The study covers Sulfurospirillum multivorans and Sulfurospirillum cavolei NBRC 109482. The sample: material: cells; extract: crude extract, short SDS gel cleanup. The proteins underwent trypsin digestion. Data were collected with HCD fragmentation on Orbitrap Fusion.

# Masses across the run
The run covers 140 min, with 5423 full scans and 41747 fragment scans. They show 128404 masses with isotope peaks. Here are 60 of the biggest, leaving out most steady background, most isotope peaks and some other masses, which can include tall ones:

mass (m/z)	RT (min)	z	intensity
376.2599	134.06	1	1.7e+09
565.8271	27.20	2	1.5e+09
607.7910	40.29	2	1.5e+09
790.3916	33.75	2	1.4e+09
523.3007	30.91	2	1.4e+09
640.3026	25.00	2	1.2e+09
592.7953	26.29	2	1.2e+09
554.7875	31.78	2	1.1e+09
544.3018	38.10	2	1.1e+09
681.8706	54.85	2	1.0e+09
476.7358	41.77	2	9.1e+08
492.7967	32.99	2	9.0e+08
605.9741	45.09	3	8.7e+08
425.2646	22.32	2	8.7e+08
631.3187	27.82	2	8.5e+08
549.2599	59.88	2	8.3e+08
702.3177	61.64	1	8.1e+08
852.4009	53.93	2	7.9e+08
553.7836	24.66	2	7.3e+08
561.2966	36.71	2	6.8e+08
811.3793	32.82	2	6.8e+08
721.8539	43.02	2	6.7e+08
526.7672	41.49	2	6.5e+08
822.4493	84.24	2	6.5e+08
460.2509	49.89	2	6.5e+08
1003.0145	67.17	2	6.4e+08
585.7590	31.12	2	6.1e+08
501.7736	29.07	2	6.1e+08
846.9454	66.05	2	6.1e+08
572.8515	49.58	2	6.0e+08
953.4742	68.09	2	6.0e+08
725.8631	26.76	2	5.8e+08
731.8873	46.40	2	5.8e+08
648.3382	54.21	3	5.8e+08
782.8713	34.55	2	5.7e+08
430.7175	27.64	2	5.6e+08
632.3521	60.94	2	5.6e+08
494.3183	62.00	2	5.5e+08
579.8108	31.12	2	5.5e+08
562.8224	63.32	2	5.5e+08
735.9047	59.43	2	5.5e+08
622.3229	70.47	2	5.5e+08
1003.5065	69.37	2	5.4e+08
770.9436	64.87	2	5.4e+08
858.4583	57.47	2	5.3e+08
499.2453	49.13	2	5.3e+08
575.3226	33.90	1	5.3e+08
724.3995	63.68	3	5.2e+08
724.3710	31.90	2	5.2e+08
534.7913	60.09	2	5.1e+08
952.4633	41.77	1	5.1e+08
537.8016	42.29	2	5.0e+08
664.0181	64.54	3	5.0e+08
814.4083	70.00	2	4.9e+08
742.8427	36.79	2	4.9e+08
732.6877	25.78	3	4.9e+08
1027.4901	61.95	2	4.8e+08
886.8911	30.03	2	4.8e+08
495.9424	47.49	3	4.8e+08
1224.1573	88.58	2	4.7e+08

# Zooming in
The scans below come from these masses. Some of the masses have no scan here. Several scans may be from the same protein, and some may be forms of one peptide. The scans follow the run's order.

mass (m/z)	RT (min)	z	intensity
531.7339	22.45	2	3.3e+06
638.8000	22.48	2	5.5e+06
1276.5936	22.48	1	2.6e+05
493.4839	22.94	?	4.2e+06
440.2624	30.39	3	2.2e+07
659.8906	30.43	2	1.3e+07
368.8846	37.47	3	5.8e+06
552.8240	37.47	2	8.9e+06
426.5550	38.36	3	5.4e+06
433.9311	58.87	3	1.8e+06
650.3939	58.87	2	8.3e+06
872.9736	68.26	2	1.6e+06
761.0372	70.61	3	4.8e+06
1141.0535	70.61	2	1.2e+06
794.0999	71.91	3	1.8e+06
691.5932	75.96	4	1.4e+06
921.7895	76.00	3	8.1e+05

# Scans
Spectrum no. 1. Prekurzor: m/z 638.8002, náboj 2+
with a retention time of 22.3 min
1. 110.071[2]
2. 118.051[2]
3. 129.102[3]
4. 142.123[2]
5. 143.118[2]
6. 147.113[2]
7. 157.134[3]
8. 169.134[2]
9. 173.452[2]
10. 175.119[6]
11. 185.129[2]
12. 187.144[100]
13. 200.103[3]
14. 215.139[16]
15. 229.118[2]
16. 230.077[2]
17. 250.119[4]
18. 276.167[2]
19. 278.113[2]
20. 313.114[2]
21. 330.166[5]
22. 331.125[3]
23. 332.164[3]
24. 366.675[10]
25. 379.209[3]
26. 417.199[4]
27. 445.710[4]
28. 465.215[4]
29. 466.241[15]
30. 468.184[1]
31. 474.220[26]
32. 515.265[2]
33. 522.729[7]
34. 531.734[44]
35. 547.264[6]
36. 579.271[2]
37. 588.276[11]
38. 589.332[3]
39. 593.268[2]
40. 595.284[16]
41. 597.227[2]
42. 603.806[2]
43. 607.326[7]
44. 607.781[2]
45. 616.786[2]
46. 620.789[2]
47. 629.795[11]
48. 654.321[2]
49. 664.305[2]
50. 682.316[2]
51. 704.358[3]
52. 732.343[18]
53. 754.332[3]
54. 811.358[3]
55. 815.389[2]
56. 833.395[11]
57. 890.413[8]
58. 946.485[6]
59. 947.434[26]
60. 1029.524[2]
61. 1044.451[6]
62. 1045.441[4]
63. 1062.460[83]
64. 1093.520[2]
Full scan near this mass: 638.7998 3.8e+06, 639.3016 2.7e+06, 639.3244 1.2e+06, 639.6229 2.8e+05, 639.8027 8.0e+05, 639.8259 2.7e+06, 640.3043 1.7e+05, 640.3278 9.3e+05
Assigned peaks:
* 175.119 = y1
* 379.209 = y3
* 466.241 = y4
* 595.284 = y5
* 732.343 = y6
* 366.675 = y6²⁺
* 833.395 = y7
* 417.199 = y7²⁺
* 890.413 = y8
* 445.710 = y8²⁺
* 947.434 = y9
* 474.220 = y9²⁺
* 1062.460 = y10
* 531.734 = y10²⁺
* 588.276 = y11²⁺
* 215.139 = b2
* 330.166 = b3
* 682.316 = b7
* 811.358 = b8
* 465.215 = y9-H2O²⁺
* 1044.451 = y10-H2O
* 1045.441 = y10-NH3
* 522.729 = y10-H2O²⁺
* 579.271 = y11-H2O²⁺
* 664.305 = b7-H2O
* 187.144 = a2
* 654.321 = a7
* 629.795 = p-H2O²⁺
* 229.118 = ID internal
* 230.077 = DGG internal
* 331.125 = DGGT internal
* 110.071 = imm. H
Rank 1: TIDGGTHESGFR
Match confidence: near certain
Likely also present: ALM(+15.99)IEDGEQKK/2 at m/z 639.32, with y1 147.113, b2 185.129, b3 332.164, y5 589.332, y6 704.358, y8 946.485, y9 1093.520

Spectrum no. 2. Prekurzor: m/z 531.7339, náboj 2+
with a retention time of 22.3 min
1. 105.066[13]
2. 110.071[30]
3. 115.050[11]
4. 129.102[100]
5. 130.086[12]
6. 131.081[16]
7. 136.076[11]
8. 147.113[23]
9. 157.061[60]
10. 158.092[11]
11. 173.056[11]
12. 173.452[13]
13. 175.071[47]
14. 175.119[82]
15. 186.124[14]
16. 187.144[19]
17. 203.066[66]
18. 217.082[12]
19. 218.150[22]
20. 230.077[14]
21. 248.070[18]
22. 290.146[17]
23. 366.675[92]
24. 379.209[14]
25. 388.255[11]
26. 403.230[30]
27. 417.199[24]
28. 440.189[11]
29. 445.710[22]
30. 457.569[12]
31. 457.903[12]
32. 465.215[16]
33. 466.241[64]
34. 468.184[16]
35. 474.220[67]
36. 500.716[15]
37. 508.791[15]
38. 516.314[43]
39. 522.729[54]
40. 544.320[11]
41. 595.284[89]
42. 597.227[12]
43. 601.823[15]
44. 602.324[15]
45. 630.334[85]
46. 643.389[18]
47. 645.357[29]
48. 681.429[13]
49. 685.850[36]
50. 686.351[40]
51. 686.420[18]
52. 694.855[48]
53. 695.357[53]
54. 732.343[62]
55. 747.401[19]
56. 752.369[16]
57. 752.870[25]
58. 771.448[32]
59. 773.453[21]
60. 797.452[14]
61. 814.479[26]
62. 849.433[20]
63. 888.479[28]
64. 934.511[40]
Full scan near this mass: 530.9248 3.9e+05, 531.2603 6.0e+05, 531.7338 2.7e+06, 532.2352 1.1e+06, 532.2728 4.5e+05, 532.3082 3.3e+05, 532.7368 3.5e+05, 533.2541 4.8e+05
Against scan 1, this peptide measures about 214.13 Da lighter. The two peak together, so the shorter may have broken off the longer in the ion source. The peaks in common include that scan's y3, y4, y5, y6, y6²⁺, y7²⁺, y8²⁺ and y9²⁺. Shifted by that mass: that scan's b7 to 468.184 (b5 here), b8 to 597.227 (b6 here).
Assigned peaks:
* 175.119 = y1
* 379.209 = y3
* 466.241 = y4
* 595.284 = y5
* 732.343 = y6
* 366.675 = y6²⁺
* 417.199 = y7²⁺
* 445.710 = y8²⁺
* 474.220 = y9²⁺
* 173.056 = b2
* 230.077 = b3
* 468.184 = b5
* 597.227 = b6
* 158.092 = y1-NH3
* 465.215 = y9-H2O²⁺
* 440.189 = a5
* 522.729 = p-H2O²⁺
* 110.071 = imm. H
Rank 1: DGGTHESGFR
Match confidence: near certain

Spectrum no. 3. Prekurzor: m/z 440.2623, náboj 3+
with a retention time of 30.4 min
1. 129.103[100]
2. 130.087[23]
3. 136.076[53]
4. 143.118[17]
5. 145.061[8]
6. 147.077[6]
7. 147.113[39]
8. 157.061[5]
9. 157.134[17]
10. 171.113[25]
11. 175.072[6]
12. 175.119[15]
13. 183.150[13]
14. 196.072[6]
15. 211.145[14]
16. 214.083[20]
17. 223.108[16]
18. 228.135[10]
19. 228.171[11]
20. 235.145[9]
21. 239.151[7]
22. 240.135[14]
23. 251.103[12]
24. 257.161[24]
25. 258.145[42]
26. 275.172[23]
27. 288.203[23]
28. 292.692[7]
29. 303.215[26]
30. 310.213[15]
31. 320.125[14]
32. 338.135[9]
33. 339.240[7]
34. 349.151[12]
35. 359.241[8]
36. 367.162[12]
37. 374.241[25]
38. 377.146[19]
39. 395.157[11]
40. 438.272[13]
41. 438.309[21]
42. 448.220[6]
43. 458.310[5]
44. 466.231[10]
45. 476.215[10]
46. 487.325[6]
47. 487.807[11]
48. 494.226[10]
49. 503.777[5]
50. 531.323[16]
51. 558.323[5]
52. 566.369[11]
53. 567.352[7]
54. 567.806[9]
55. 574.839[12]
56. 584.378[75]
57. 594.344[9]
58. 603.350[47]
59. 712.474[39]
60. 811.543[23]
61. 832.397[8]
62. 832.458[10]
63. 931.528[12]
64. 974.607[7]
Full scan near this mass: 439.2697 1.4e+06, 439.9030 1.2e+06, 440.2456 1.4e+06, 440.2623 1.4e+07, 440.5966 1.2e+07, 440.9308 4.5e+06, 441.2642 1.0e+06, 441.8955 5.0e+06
Assigned peaks:
* 147.113 = y1
* 275.172 = y2
* 374.241 = y3
* 487.325 = y4
* 584.378 = y5
* 292.692 = y5²⁺
* 712.474 = y6
* 811.543 = y7
* 974.607 = y8
* 487.807 = y8²⁺
* 531.323 = y9²⁺
* 574.839 = y10²⁺
* 603.350 = y11²⁺
* 171.113 = b2
* 258.145 = b3
* 832.458 = b8
* 129.103 = y1-H2O
* 130.087 = y1-NH3
* 257.161 = y2-H2O
* 567.352 = y5-NH3
* 594.344 = y11-H2O²⁺
* 240.135 = b3-H2O
* 143.118 = a2
* 145.061 = GS internal
* 147.077 = SS-CO internal
* 157.061 = SS-H2O internal
* 175.072 = SS internal
* 183.150 = PI-CO internal
* 211.145 = PI internal
* 223.108 = SY-CO internal
* 228.135 = VQ internal
* 228.171 = VK internal
* 251.103 = SY internal
* 310.213 = PIV internal
* 320.125 = SSY-H2O internal
* 338.135 = SSY internal
* 339.240 = KPI internal
* 395.157 = GSSY internal
* 438.272 = PIVQ internal
* 438.309 = VKPI internal
* 136.076 = imm. Y
Rank 1: LGSSYVKPIVQK
Match confidence: near certain

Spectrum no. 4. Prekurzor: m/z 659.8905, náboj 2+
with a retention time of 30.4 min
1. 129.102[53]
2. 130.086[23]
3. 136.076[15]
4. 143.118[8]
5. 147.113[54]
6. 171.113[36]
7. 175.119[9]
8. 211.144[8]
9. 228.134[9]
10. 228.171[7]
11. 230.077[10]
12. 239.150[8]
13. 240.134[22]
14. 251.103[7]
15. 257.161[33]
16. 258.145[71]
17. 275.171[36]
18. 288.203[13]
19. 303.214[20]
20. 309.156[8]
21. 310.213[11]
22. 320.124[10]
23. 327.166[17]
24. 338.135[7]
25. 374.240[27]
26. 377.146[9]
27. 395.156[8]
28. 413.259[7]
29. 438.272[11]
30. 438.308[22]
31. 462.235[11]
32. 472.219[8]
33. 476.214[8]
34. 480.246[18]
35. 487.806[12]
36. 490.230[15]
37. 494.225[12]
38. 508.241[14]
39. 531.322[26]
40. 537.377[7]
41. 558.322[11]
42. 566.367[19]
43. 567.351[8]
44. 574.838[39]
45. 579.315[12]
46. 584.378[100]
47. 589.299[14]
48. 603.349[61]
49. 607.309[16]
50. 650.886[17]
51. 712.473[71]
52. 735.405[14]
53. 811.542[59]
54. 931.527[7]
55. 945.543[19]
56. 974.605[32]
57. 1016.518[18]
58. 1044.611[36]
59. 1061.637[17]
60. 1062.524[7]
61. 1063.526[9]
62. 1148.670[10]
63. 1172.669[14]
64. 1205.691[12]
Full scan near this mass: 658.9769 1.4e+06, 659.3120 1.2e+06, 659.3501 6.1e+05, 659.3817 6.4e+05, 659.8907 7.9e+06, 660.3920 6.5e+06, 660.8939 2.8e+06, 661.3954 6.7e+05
Same neutral mass as scan 3, at another charge and at about the same time. Shared peaks include that scan's y5, y6, y7, y8, y8²⁺, y9²⁺, y10²⁺ and y11²⁺.
Assigned peaks:
* 147.113 = y1
* 275.171 = y2
* 374.240 = y3
* 584.378 = y5
* 712.473 = y6
* 811.542 = y7
* 974.605 = y8
* 487.806 = y8²⁺
* 1061.637 = y9
* 531.322 = y9²⁺
* 1148.670 = y10
* 574.838 = y10²⁺
* 1205.691 = y11
* 603.349 = y11²⁺
* 171.113 = b2
* 258.145 = b3
* 508.241 = b5
* 607.309 = b6
* 735.405 = b7
* 945.543 = b9
* 1044.611 = b10
* 1172.669 = b11
* 129.102 = y1-H2O
* 130.086 = y1-NH3
* 257.161 = y2-H2O
* 567.351 = y5-NH3
* 240.134 = b3-H2O
* 327.166 = b4-H2O
* 490.230 = b5-H2O
* 589.299 = b6-H2O
* 143.118 = a2
* 480.246 = a5
* 579.315 = a6
* 650.886 = p-H2O²⁺
* 211.144 = PI internal
* 228.134 = VQ internal
* 228.171 = VK internal
* 251.103 = SY internal
* 310.213 = PIV internal
* 320.124 = SSY-H2O internal
* 338.135 = SSY internal
* 395.156 = GSSY internal
* 438.272 = PIVQ internal
* 438.308 = VKPI internal
* 136.076 = imm. Y
Rank 1: LGSSYVKPIVQK
Match confidence: near certain

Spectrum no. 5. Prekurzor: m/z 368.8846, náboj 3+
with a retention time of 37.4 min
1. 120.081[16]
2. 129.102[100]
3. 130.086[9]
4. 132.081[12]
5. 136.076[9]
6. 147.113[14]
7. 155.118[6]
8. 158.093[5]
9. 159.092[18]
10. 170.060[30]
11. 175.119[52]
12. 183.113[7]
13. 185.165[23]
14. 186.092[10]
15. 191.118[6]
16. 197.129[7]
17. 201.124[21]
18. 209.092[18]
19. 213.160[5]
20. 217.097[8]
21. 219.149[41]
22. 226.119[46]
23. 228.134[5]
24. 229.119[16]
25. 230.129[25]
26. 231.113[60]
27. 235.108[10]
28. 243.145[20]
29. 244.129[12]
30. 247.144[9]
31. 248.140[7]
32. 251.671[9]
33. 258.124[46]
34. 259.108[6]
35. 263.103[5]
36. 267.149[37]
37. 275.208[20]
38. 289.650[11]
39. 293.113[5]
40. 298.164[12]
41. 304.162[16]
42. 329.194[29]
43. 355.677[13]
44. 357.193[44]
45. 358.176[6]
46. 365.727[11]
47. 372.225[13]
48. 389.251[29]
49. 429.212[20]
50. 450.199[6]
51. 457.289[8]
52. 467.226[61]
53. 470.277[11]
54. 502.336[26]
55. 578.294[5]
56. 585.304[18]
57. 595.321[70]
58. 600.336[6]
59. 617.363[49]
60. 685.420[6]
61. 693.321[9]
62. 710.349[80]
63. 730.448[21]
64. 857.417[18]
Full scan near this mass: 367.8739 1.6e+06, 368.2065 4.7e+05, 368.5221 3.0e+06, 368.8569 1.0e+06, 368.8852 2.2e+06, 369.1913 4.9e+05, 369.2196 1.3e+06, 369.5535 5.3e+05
Assigned peaks:
* 147.113 = y1
* 275.208 = y2
* 389.251 = y3
* 502.336 = y4
* 251.671 = y4²⁺
* 617.363 = y5
* 730.448 = y6
* 365.727 = y6²⁺
* 129.102 = y1-H2O
* 130.086 = y1-NH3
* 372.225 = y3-NH3
* 600.336 = y5-NH3
* 258.124 = b2-H2O
* 259.108 = b2-NH3
* 357.193 = b3-H2O
* 358.176 = b3-NH3
* 470.277 = b4-H2O
* 585.304 = b5-H2O
* 248.140 = a2
* 120.081 = imm. F
Rank 1: QFVLDLNKK
Match confidence: near certain
Likely also present: VFFDKYER/3 at m/z 368.52, with y1 175.119, b2 247.144, y2 304.162, y3 467.226, y4 595.321, y5 710.349, y6 857.417

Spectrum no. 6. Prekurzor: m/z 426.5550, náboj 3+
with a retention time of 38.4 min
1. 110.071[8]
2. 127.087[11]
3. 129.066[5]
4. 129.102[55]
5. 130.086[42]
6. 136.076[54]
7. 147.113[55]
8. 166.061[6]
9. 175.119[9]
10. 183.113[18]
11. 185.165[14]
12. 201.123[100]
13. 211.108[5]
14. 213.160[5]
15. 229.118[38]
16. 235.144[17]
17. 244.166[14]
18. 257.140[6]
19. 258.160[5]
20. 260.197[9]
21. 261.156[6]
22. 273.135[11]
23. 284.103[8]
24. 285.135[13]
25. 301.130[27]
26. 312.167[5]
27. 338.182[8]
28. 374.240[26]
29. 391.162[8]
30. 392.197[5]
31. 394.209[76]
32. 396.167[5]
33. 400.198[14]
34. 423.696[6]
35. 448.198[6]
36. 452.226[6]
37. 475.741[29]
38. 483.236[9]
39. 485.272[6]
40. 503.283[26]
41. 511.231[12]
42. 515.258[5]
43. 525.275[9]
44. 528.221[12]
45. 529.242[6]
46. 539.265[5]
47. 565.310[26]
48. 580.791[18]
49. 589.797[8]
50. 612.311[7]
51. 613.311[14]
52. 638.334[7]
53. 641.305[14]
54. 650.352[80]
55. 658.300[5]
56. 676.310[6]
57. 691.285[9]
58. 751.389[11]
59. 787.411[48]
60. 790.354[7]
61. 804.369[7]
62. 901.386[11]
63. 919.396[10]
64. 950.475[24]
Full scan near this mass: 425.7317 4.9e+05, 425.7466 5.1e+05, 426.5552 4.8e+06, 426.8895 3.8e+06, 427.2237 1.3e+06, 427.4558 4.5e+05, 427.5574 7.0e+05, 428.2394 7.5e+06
Assigned peaks:
* 147.113 = y1
* 260.197 = y2
* 374.240 = y4
* 503.283 = y5
* 650.352 = y6
* 787.411 = y7
* 394.209 = y7²⁺
* 950.475 = y8
* 475.741 = y8²⁺
* 525.275 = y9²⁺
* 589.797 = y10²⁺
* 229.118 = b2
* 129.102 = y1-H2O
* 130.086 = y1-NH3
* 485.272 = y5-H2O
* 580.791 = y10-H2O²⁺
* 211.108 = b2-H2O
* 201.123 = a2
* 257.140 = HF-CO internal
* 273.135 = YH-CO internal
* 285.135 = HF internal
* 301.130 = YH internal
* 391.162 = FEGG internal
* 400.198 = VYH internal
* 448.198 = YHF internal
* 529.242 = EVYH internal
* 110.071 = imm. H
* 136.076 = imm. Y
Rank 1: VEVYHFEGGIK
Match confidence: near certain

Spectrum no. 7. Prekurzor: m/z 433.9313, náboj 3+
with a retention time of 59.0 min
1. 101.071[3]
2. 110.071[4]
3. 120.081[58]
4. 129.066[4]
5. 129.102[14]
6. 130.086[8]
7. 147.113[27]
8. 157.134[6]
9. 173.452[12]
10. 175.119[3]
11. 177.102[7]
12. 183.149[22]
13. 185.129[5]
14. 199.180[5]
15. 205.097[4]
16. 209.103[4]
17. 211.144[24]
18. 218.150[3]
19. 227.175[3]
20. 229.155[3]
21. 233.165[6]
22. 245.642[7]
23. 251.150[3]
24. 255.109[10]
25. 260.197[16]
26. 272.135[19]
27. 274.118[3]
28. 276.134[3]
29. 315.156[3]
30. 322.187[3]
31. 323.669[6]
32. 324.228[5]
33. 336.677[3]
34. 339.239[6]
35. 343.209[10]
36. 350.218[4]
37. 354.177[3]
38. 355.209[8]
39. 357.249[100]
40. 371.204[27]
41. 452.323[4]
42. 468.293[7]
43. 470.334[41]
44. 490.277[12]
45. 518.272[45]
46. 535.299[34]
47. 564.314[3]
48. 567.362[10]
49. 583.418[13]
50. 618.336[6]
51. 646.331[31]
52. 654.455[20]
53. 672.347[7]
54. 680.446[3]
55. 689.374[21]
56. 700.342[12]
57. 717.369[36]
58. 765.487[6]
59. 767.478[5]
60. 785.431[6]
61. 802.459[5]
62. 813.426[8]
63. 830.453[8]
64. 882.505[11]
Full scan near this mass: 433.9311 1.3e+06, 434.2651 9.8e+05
Assigned peaks:
* 147.113 = y1
* 260.197 = y2
* 357.249 = y3
* 470.334 = y4
* 583.418 = y5
* 654.455 = y6
* 272.135 = b2
* 371.204 = b3
* 518.272 = b4
* 646.331 = b5
* 323.669 = b5²⁺
* 717.369 = b6
* 830.453 = b7
* 129.102 = y1-H2O
* 130.086 = y1-NH3
* 339.239 = y3-H2O
* 452.323 = y4-H2O
* 765.487 = y7-NH3
* 255.109 = b2-NH3
* 354.177 = b3-NH3
* 177.102 = b3-H2O²⁺
* 315.156 = b5-NH3²⁺
* 700.342 = b6-NH3
* 813.426 = b7-NH3
* 343.209 = a3
* 490.277 = a4
* 618.336 = a5
* 689.374 = a6
* 802.459 = a7
* 157.134 = AI-CO internal
* 183.149 = LP-CO internal
* 185.129 = AI internal
* 199.180 = IL-CO internal
* 211.144 = LP internal
* 227.175 = IL internal
* 276.134 = FQ internal
* 324.228 = ILP internal
* 101.071 = imm. Q
* 120.081 = imm. F
Rank 1: DRVFQAILPLK
Match confidence: near certain

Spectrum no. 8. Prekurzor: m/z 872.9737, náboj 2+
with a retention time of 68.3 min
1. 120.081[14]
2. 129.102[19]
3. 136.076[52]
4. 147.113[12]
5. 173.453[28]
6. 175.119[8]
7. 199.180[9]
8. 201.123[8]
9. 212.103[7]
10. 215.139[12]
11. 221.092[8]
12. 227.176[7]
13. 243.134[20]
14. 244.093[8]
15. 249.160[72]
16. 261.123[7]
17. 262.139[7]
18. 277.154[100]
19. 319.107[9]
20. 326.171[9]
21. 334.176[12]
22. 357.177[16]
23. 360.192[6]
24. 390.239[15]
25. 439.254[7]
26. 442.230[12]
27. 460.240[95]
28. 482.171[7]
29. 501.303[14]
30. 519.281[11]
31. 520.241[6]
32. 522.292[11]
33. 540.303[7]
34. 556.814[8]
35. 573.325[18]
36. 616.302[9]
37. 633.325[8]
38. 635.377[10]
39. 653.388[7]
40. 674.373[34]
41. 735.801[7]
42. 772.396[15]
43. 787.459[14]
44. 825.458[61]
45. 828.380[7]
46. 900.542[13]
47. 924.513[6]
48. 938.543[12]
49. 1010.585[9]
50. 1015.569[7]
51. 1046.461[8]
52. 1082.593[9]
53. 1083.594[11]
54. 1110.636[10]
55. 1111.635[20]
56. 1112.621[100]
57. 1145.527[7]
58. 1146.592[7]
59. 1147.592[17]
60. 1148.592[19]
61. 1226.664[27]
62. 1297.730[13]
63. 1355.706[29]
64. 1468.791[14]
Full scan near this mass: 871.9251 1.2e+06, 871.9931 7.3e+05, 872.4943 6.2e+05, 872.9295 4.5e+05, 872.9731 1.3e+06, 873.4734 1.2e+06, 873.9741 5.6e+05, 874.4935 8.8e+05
Assigned peaks:
* 147.113 = y1
* 262.139 = y2
* 460.240 = y4
* 573.325 = y5
* 674.373 = y6
* 787.459 = y7
* 900.542 = y8
* 1015.569 = y9
* 1112.621 = y10
* 556.814 = y10²⁺
* 1226.664 = y11
* 1355.706 = y12
* 1468.791 = y13
* 277.154 = b2
* 390.239 = b3
* 519.281 = b4
* 633.325 = b5
* 129.102 = y1-H2O
* 442.230 = y4-H2O
* 616.302 = b5-NH3
* 828.380 = b7-NH3
* 249.160 = a2
* 199.180 = LI-CO internal
* 212.103 = NP internal
* 215.139 = IT internal
* 227.176 = LI internal
* 243.134 = IE internal
* 244.093 = EN internal
* 326.171 = PDL internal
* 357.177 = IEN internal
* 439.254 = PDLI internal
* 540.303 = PDLIT internal
* 653.388 = PDLITL internal
* 136.076 = imm. Y
Rank 1: YLIENPDLITLPTDK
Match confidence: near certain

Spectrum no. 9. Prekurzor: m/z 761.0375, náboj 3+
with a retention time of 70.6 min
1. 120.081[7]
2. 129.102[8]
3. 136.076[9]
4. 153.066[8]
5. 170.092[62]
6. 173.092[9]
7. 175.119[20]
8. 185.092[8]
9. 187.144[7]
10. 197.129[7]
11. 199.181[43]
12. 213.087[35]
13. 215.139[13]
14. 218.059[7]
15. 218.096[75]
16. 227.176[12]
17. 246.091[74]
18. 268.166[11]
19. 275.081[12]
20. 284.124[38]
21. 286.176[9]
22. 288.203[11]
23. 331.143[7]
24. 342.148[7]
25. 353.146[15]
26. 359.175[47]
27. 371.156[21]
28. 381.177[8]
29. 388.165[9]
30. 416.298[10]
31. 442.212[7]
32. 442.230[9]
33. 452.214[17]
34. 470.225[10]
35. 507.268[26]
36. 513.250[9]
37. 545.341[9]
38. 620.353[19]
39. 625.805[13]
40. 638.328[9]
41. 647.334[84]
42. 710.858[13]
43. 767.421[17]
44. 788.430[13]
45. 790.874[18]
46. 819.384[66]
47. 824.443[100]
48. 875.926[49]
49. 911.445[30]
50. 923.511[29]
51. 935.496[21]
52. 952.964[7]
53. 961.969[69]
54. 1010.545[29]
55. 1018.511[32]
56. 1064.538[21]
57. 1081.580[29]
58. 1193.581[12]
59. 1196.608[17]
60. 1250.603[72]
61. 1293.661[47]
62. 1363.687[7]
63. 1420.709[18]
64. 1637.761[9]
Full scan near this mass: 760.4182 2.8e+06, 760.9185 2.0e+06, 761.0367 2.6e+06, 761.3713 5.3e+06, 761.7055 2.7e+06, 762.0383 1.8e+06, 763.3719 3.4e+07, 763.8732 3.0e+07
Assigned peaks:
* 175.119 = y1
* 288.203 = y2
* 416.298 = y3
* 545.341 = y4
* 788.430 = y6
* 935.496 = y7
* 1064.538 = y8
* 1193.581 = y9
* 1250.603 = y10
* 625.805 = y10²⁺
* 1363.687 = y11
* 1420.709 = y12
* 710.858 = y12²⁺
* 790.874 = y13²⁺
* 1637.761 = y14
* 819.384 = y14²⁺
* 875.926 = y15²⁺
* 911.445 = y16²⁺
* 961.969 = y17²⁺
* 1018.511 = y18²⁺
* 246.091 = b2
* 359.175 = b3
* 952.964 = y17-H2O²⁺
* 342.148 = b3-NH3
* 442.212 = b4-H2O
* 513.250 = b5-H2O
* 218.096 = a2
* 173.092 = TA internal
* 187.144 = IT-CO internal
* 197.129 = IT-H2O internal
* 215.139 = IT internal
* 218.059 = GC(+57.02) internal
* 268.166 = ITA-H2O internal
* 275.081 = GC(+57.02)G internal
* 286.176 = ITA internal
* 331.143 = LGC(+57.02) internal
* 388.165 = LGC(+57.02)G internal
* 120.081 = imm. F
Rank 1: NMITALGC(+57.02)GIGEEFNEEKLR
Match confidence: near certain

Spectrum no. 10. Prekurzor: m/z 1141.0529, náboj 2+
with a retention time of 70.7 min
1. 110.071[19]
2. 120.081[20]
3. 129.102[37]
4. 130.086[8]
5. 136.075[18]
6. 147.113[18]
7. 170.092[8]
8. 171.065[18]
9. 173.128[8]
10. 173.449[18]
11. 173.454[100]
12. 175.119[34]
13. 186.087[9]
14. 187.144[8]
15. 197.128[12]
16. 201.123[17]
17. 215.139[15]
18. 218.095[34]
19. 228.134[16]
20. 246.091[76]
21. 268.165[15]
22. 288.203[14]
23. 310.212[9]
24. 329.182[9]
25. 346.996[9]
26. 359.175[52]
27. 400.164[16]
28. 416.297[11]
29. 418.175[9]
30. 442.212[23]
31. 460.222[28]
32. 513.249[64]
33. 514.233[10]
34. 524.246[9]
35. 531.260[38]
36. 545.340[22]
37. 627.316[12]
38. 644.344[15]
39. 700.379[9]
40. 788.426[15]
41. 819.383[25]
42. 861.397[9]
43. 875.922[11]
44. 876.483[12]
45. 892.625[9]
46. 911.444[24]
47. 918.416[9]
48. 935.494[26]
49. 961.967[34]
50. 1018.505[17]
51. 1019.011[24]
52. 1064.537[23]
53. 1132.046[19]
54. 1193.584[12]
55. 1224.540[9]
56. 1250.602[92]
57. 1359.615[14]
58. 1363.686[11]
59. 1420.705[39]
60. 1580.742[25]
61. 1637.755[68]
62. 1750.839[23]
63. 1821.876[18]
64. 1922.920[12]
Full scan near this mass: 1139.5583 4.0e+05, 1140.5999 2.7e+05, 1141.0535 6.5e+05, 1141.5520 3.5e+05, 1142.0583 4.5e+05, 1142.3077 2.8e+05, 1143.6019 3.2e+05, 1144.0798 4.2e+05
Same neutral mass as scan 9, at another charge and at about the same time. The peaks in common include that scan's y11, y12, y14, y14²⁺, y15²⁺, y16²⁺, y17²⁺ and y18²⁺.
Assigned peaks:
* 175.119 = y1
* 288.203 = y2
* 416.297 = y3
* 545.340 = y4
* 788.426 = y6
* 935.494 = y7
* 1064.537 = y8
* 1193.584 = y9
* 1250.602 = y10
* 1363.686 = y11
* 1420.705 = y12
* 1580.742 = y13
* 1637.755 = y14
* 819.383 = y14²⁺
* 1750.839 = y15
* 875.922 = y15²⁺
* 1821.876 = y16
* 911.444 = y16²⁺
* 1922.920 = y17
* 961.967 = y17²⁺
* 1018.505 = y18²⁺
* 246.091 = b2
* 359.175 = b3
* 460.222 = b4
* 531.260 = b5
* 644.344 = b6
* 861.397 = b8
* 918.416 = b9
* 442.212 = b4-H2O
* 513.249 = b5-H2O
* 514.233 = b5-NH3
* 627.316 = b6-NH3
* 218.095 = a2
* 1132.046 = p-H2O²⁺
* 187.144 = IT-CO internal
* 197.128 = IT-H2O internal
* 215.139 = IT internal
* 228.134 = GIG internal
* 120.081 = imm. F
* 1019.011 = y18²⁺+i
Rank 1: NMITALGC(+57.02)GIGEEFNEEKLR
Match confidence: near certain

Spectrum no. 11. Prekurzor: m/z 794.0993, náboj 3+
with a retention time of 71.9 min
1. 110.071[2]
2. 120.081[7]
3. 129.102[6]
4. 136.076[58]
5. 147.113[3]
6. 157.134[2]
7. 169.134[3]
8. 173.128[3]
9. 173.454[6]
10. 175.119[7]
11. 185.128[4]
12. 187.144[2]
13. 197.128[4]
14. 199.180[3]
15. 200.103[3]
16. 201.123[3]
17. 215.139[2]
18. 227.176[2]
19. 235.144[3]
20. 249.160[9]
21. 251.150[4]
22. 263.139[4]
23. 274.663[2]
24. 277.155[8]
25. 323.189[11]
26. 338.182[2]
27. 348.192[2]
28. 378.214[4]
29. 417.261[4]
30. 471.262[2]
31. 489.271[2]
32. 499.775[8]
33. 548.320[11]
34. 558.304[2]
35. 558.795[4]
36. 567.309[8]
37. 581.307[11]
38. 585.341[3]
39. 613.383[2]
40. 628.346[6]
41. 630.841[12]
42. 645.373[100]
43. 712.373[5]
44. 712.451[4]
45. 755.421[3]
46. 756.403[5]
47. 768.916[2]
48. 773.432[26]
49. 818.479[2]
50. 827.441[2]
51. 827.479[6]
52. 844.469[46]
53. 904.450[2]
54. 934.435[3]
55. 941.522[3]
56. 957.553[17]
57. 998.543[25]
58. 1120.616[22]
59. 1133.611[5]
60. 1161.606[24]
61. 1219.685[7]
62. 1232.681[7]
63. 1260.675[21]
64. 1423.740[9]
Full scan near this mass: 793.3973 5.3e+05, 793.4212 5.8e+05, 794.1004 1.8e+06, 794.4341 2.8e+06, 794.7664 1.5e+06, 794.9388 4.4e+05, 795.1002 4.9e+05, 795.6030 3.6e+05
Assigned peaks:
* 175.119 = y1
* 338.182 = y2
* 548.320 = y4
* 274.663 = y4²⁺
* 645.373 = y5
* 323.189 = y5²⁺
* 773.432 = y6
* 844.469 = y7
* 957.553 = y8
* 1120.616 = y9
* 1219.685 = y10
* 417.261 = b3
* 613.383 = b5
* 712.451 = b6
* 827.479 = b7
* 941.522 = b8
* 471.262 = b8²⁺
* 998.543 = b9
* 499.775 = b9²⁺
* 1161.606 = b10
* 581.307 = b10²⁺
* 1260.675 = b11
* 630.841 = b11²⁺
* 1423.740 = b12
* 712.373 = b12²⁺
* 768.916 = b13²⁺
* 628.346 = y5-NH3
* 756.403 = y6-NH3
* 827.441 = y7-NH3
* 1133.611 = a10
* 1232.681 = a11
* 157.134 = LA-CO internal
* 169.134 = PV-CO internal
* 185.128 = LA internal
* 197.128 = PV internal
* 200.103 = AQ internal
* 235.144 = YV-CO internal
* 249.160 = YL-CO internal
* 263.139 = YV internal
* 277.155 = YL internal
* 348.192 = YLA internal
* 120.081 = imm. F
* 136.076 = imm. Y
Rank 1: FLRPVVDNGYVYLAQPPLYR
Match confidence: near certain

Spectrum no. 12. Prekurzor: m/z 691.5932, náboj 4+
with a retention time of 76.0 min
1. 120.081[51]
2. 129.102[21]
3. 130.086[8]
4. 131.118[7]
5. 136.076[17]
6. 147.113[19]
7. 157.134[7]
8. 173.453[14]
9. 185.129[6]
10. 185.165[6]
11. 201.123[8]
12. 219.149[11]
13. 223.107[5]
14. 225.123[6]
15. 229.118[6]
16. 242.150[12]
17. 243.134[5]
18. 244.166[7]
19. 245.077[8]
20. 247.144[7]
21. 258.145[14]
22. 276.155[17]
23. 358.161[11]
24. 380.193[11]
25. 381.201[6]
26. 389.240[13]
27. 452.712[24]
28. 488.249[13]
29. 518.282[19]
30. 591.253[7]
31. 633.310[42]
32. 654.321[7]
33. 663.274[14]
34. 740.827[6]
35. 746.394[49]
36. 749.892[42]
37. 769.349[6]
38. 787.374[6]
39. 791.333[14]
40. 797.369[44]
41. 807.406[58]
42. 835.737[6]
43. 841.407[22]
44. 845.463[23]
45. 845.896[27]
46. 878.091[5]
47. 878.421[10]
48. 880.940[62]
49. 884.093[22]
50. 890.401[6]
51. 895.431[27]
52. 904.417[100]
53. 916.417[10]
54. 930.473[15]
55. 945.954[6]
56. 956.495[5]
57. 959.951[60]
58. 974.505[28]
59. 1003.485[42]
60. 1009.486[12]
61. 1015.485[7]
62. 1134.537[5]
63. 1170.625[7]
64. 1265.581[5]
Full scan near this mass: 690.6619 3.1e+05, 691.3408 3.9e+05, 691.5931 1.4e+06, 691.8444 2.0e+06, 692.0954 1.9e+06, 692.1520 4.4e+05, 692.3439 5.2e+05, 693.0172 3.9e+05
Assigned peaks:
* 147.113 = y1
* 276.155 = y2
* 389.240 = y3
* 518.282 = y4
* 633.310 = y5
* 746.394 = y6
* 845.463 = y7
* 974.505 = y8
* 1170.625 = y10
* 749.892 = y13²⁺
* 807.406 = y14²⁺
* 880.940 = y15²⁺
* 930.473 = y16²⁺
* 841.407 = y21³⁺
* 884.093 = y22³⁺
* 242.150 = b2
* 904.417 = b7
* 452.712 = b7²⁺
* 1003.485 = b8
* 1265.581 = b10
* 797.369 = b13²⁺
* 845.896 = b14²⁺
* 895.431 = b15²⁺
* 959.951 = b16²⁺
* 1009.486 = b17²⁺
* 129.102 = y1-H2O
* 130.086 = y1-NH3
* 258.145 = y2-H2O
* 956.495 = y8-H2O
* 225.123 = b2-NH3
* 201.123 = VE-CO internal
* 219.149 = VF-CO internal
* 229.118 = VE internal
* 243.134 = EI internal
* 245.077 = DE internal
* 247.144 = VF internal
* 358.161 = LDE internal
* 120.081 = imm. F
Rank 1: IQERDFDVFDGRDPVEVLDEIEK
Match confidence: near certain

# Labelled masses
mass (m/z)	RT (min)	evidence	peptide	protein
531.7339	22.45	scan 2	DGGTHESGFR	gyrB
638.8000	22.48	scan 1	TIDGGTHESGFR	gyrB
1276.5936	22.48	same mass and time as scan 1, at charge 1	TIDGGTHESGFR	gyrB
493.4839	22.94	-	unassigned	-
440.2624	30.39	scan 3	LGSSYVKPIVQK	gyrB
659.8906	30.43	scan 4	LGSSYVKPIVQK	gyrB
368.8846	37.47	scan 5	QFVLDLNKK	gyrB
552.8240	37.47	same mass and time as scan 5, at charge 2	QFVLDLNKK	gyrB
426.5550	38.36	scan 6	VEVYHFEGGIK	gyrB
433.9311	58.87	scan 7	DRVFQAILPLK	gyrB
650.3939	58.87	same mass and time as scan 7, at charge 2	DRVFQAILPLK	gyrB
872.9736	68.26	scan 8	YLIENPDLITLPTDK	gyrB
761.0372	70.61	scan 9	NMITALGC(+57.02)GIGEEFNEEKLR	gyrB
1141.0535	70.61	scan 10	NMITALGC(+57.02)GIGEEFNEEKLR	gyrB
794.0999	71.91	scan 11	FLRPVVDNGYVYLAQPPLYR	gyrB
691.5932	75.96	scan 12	IQERDFDVFDGRDPVEVLDEIEK	gyrB
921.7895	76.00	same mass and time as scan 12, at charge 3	IQERDFDVFDGRDPVEVLDEIEK	gyrB

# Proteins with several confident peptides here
- Scans 1, 2, 3, 4, 5, 6, 7, 8, 9, 10, 11 and 12: 10 peptides of DNA gyrase subunit B (gyrB, A0AA86E118). These scans cover residues 210-229, 270-281, 335-346, 432-442, 464-483, 511-530, 597-611 and 672-694 of its 770 residues.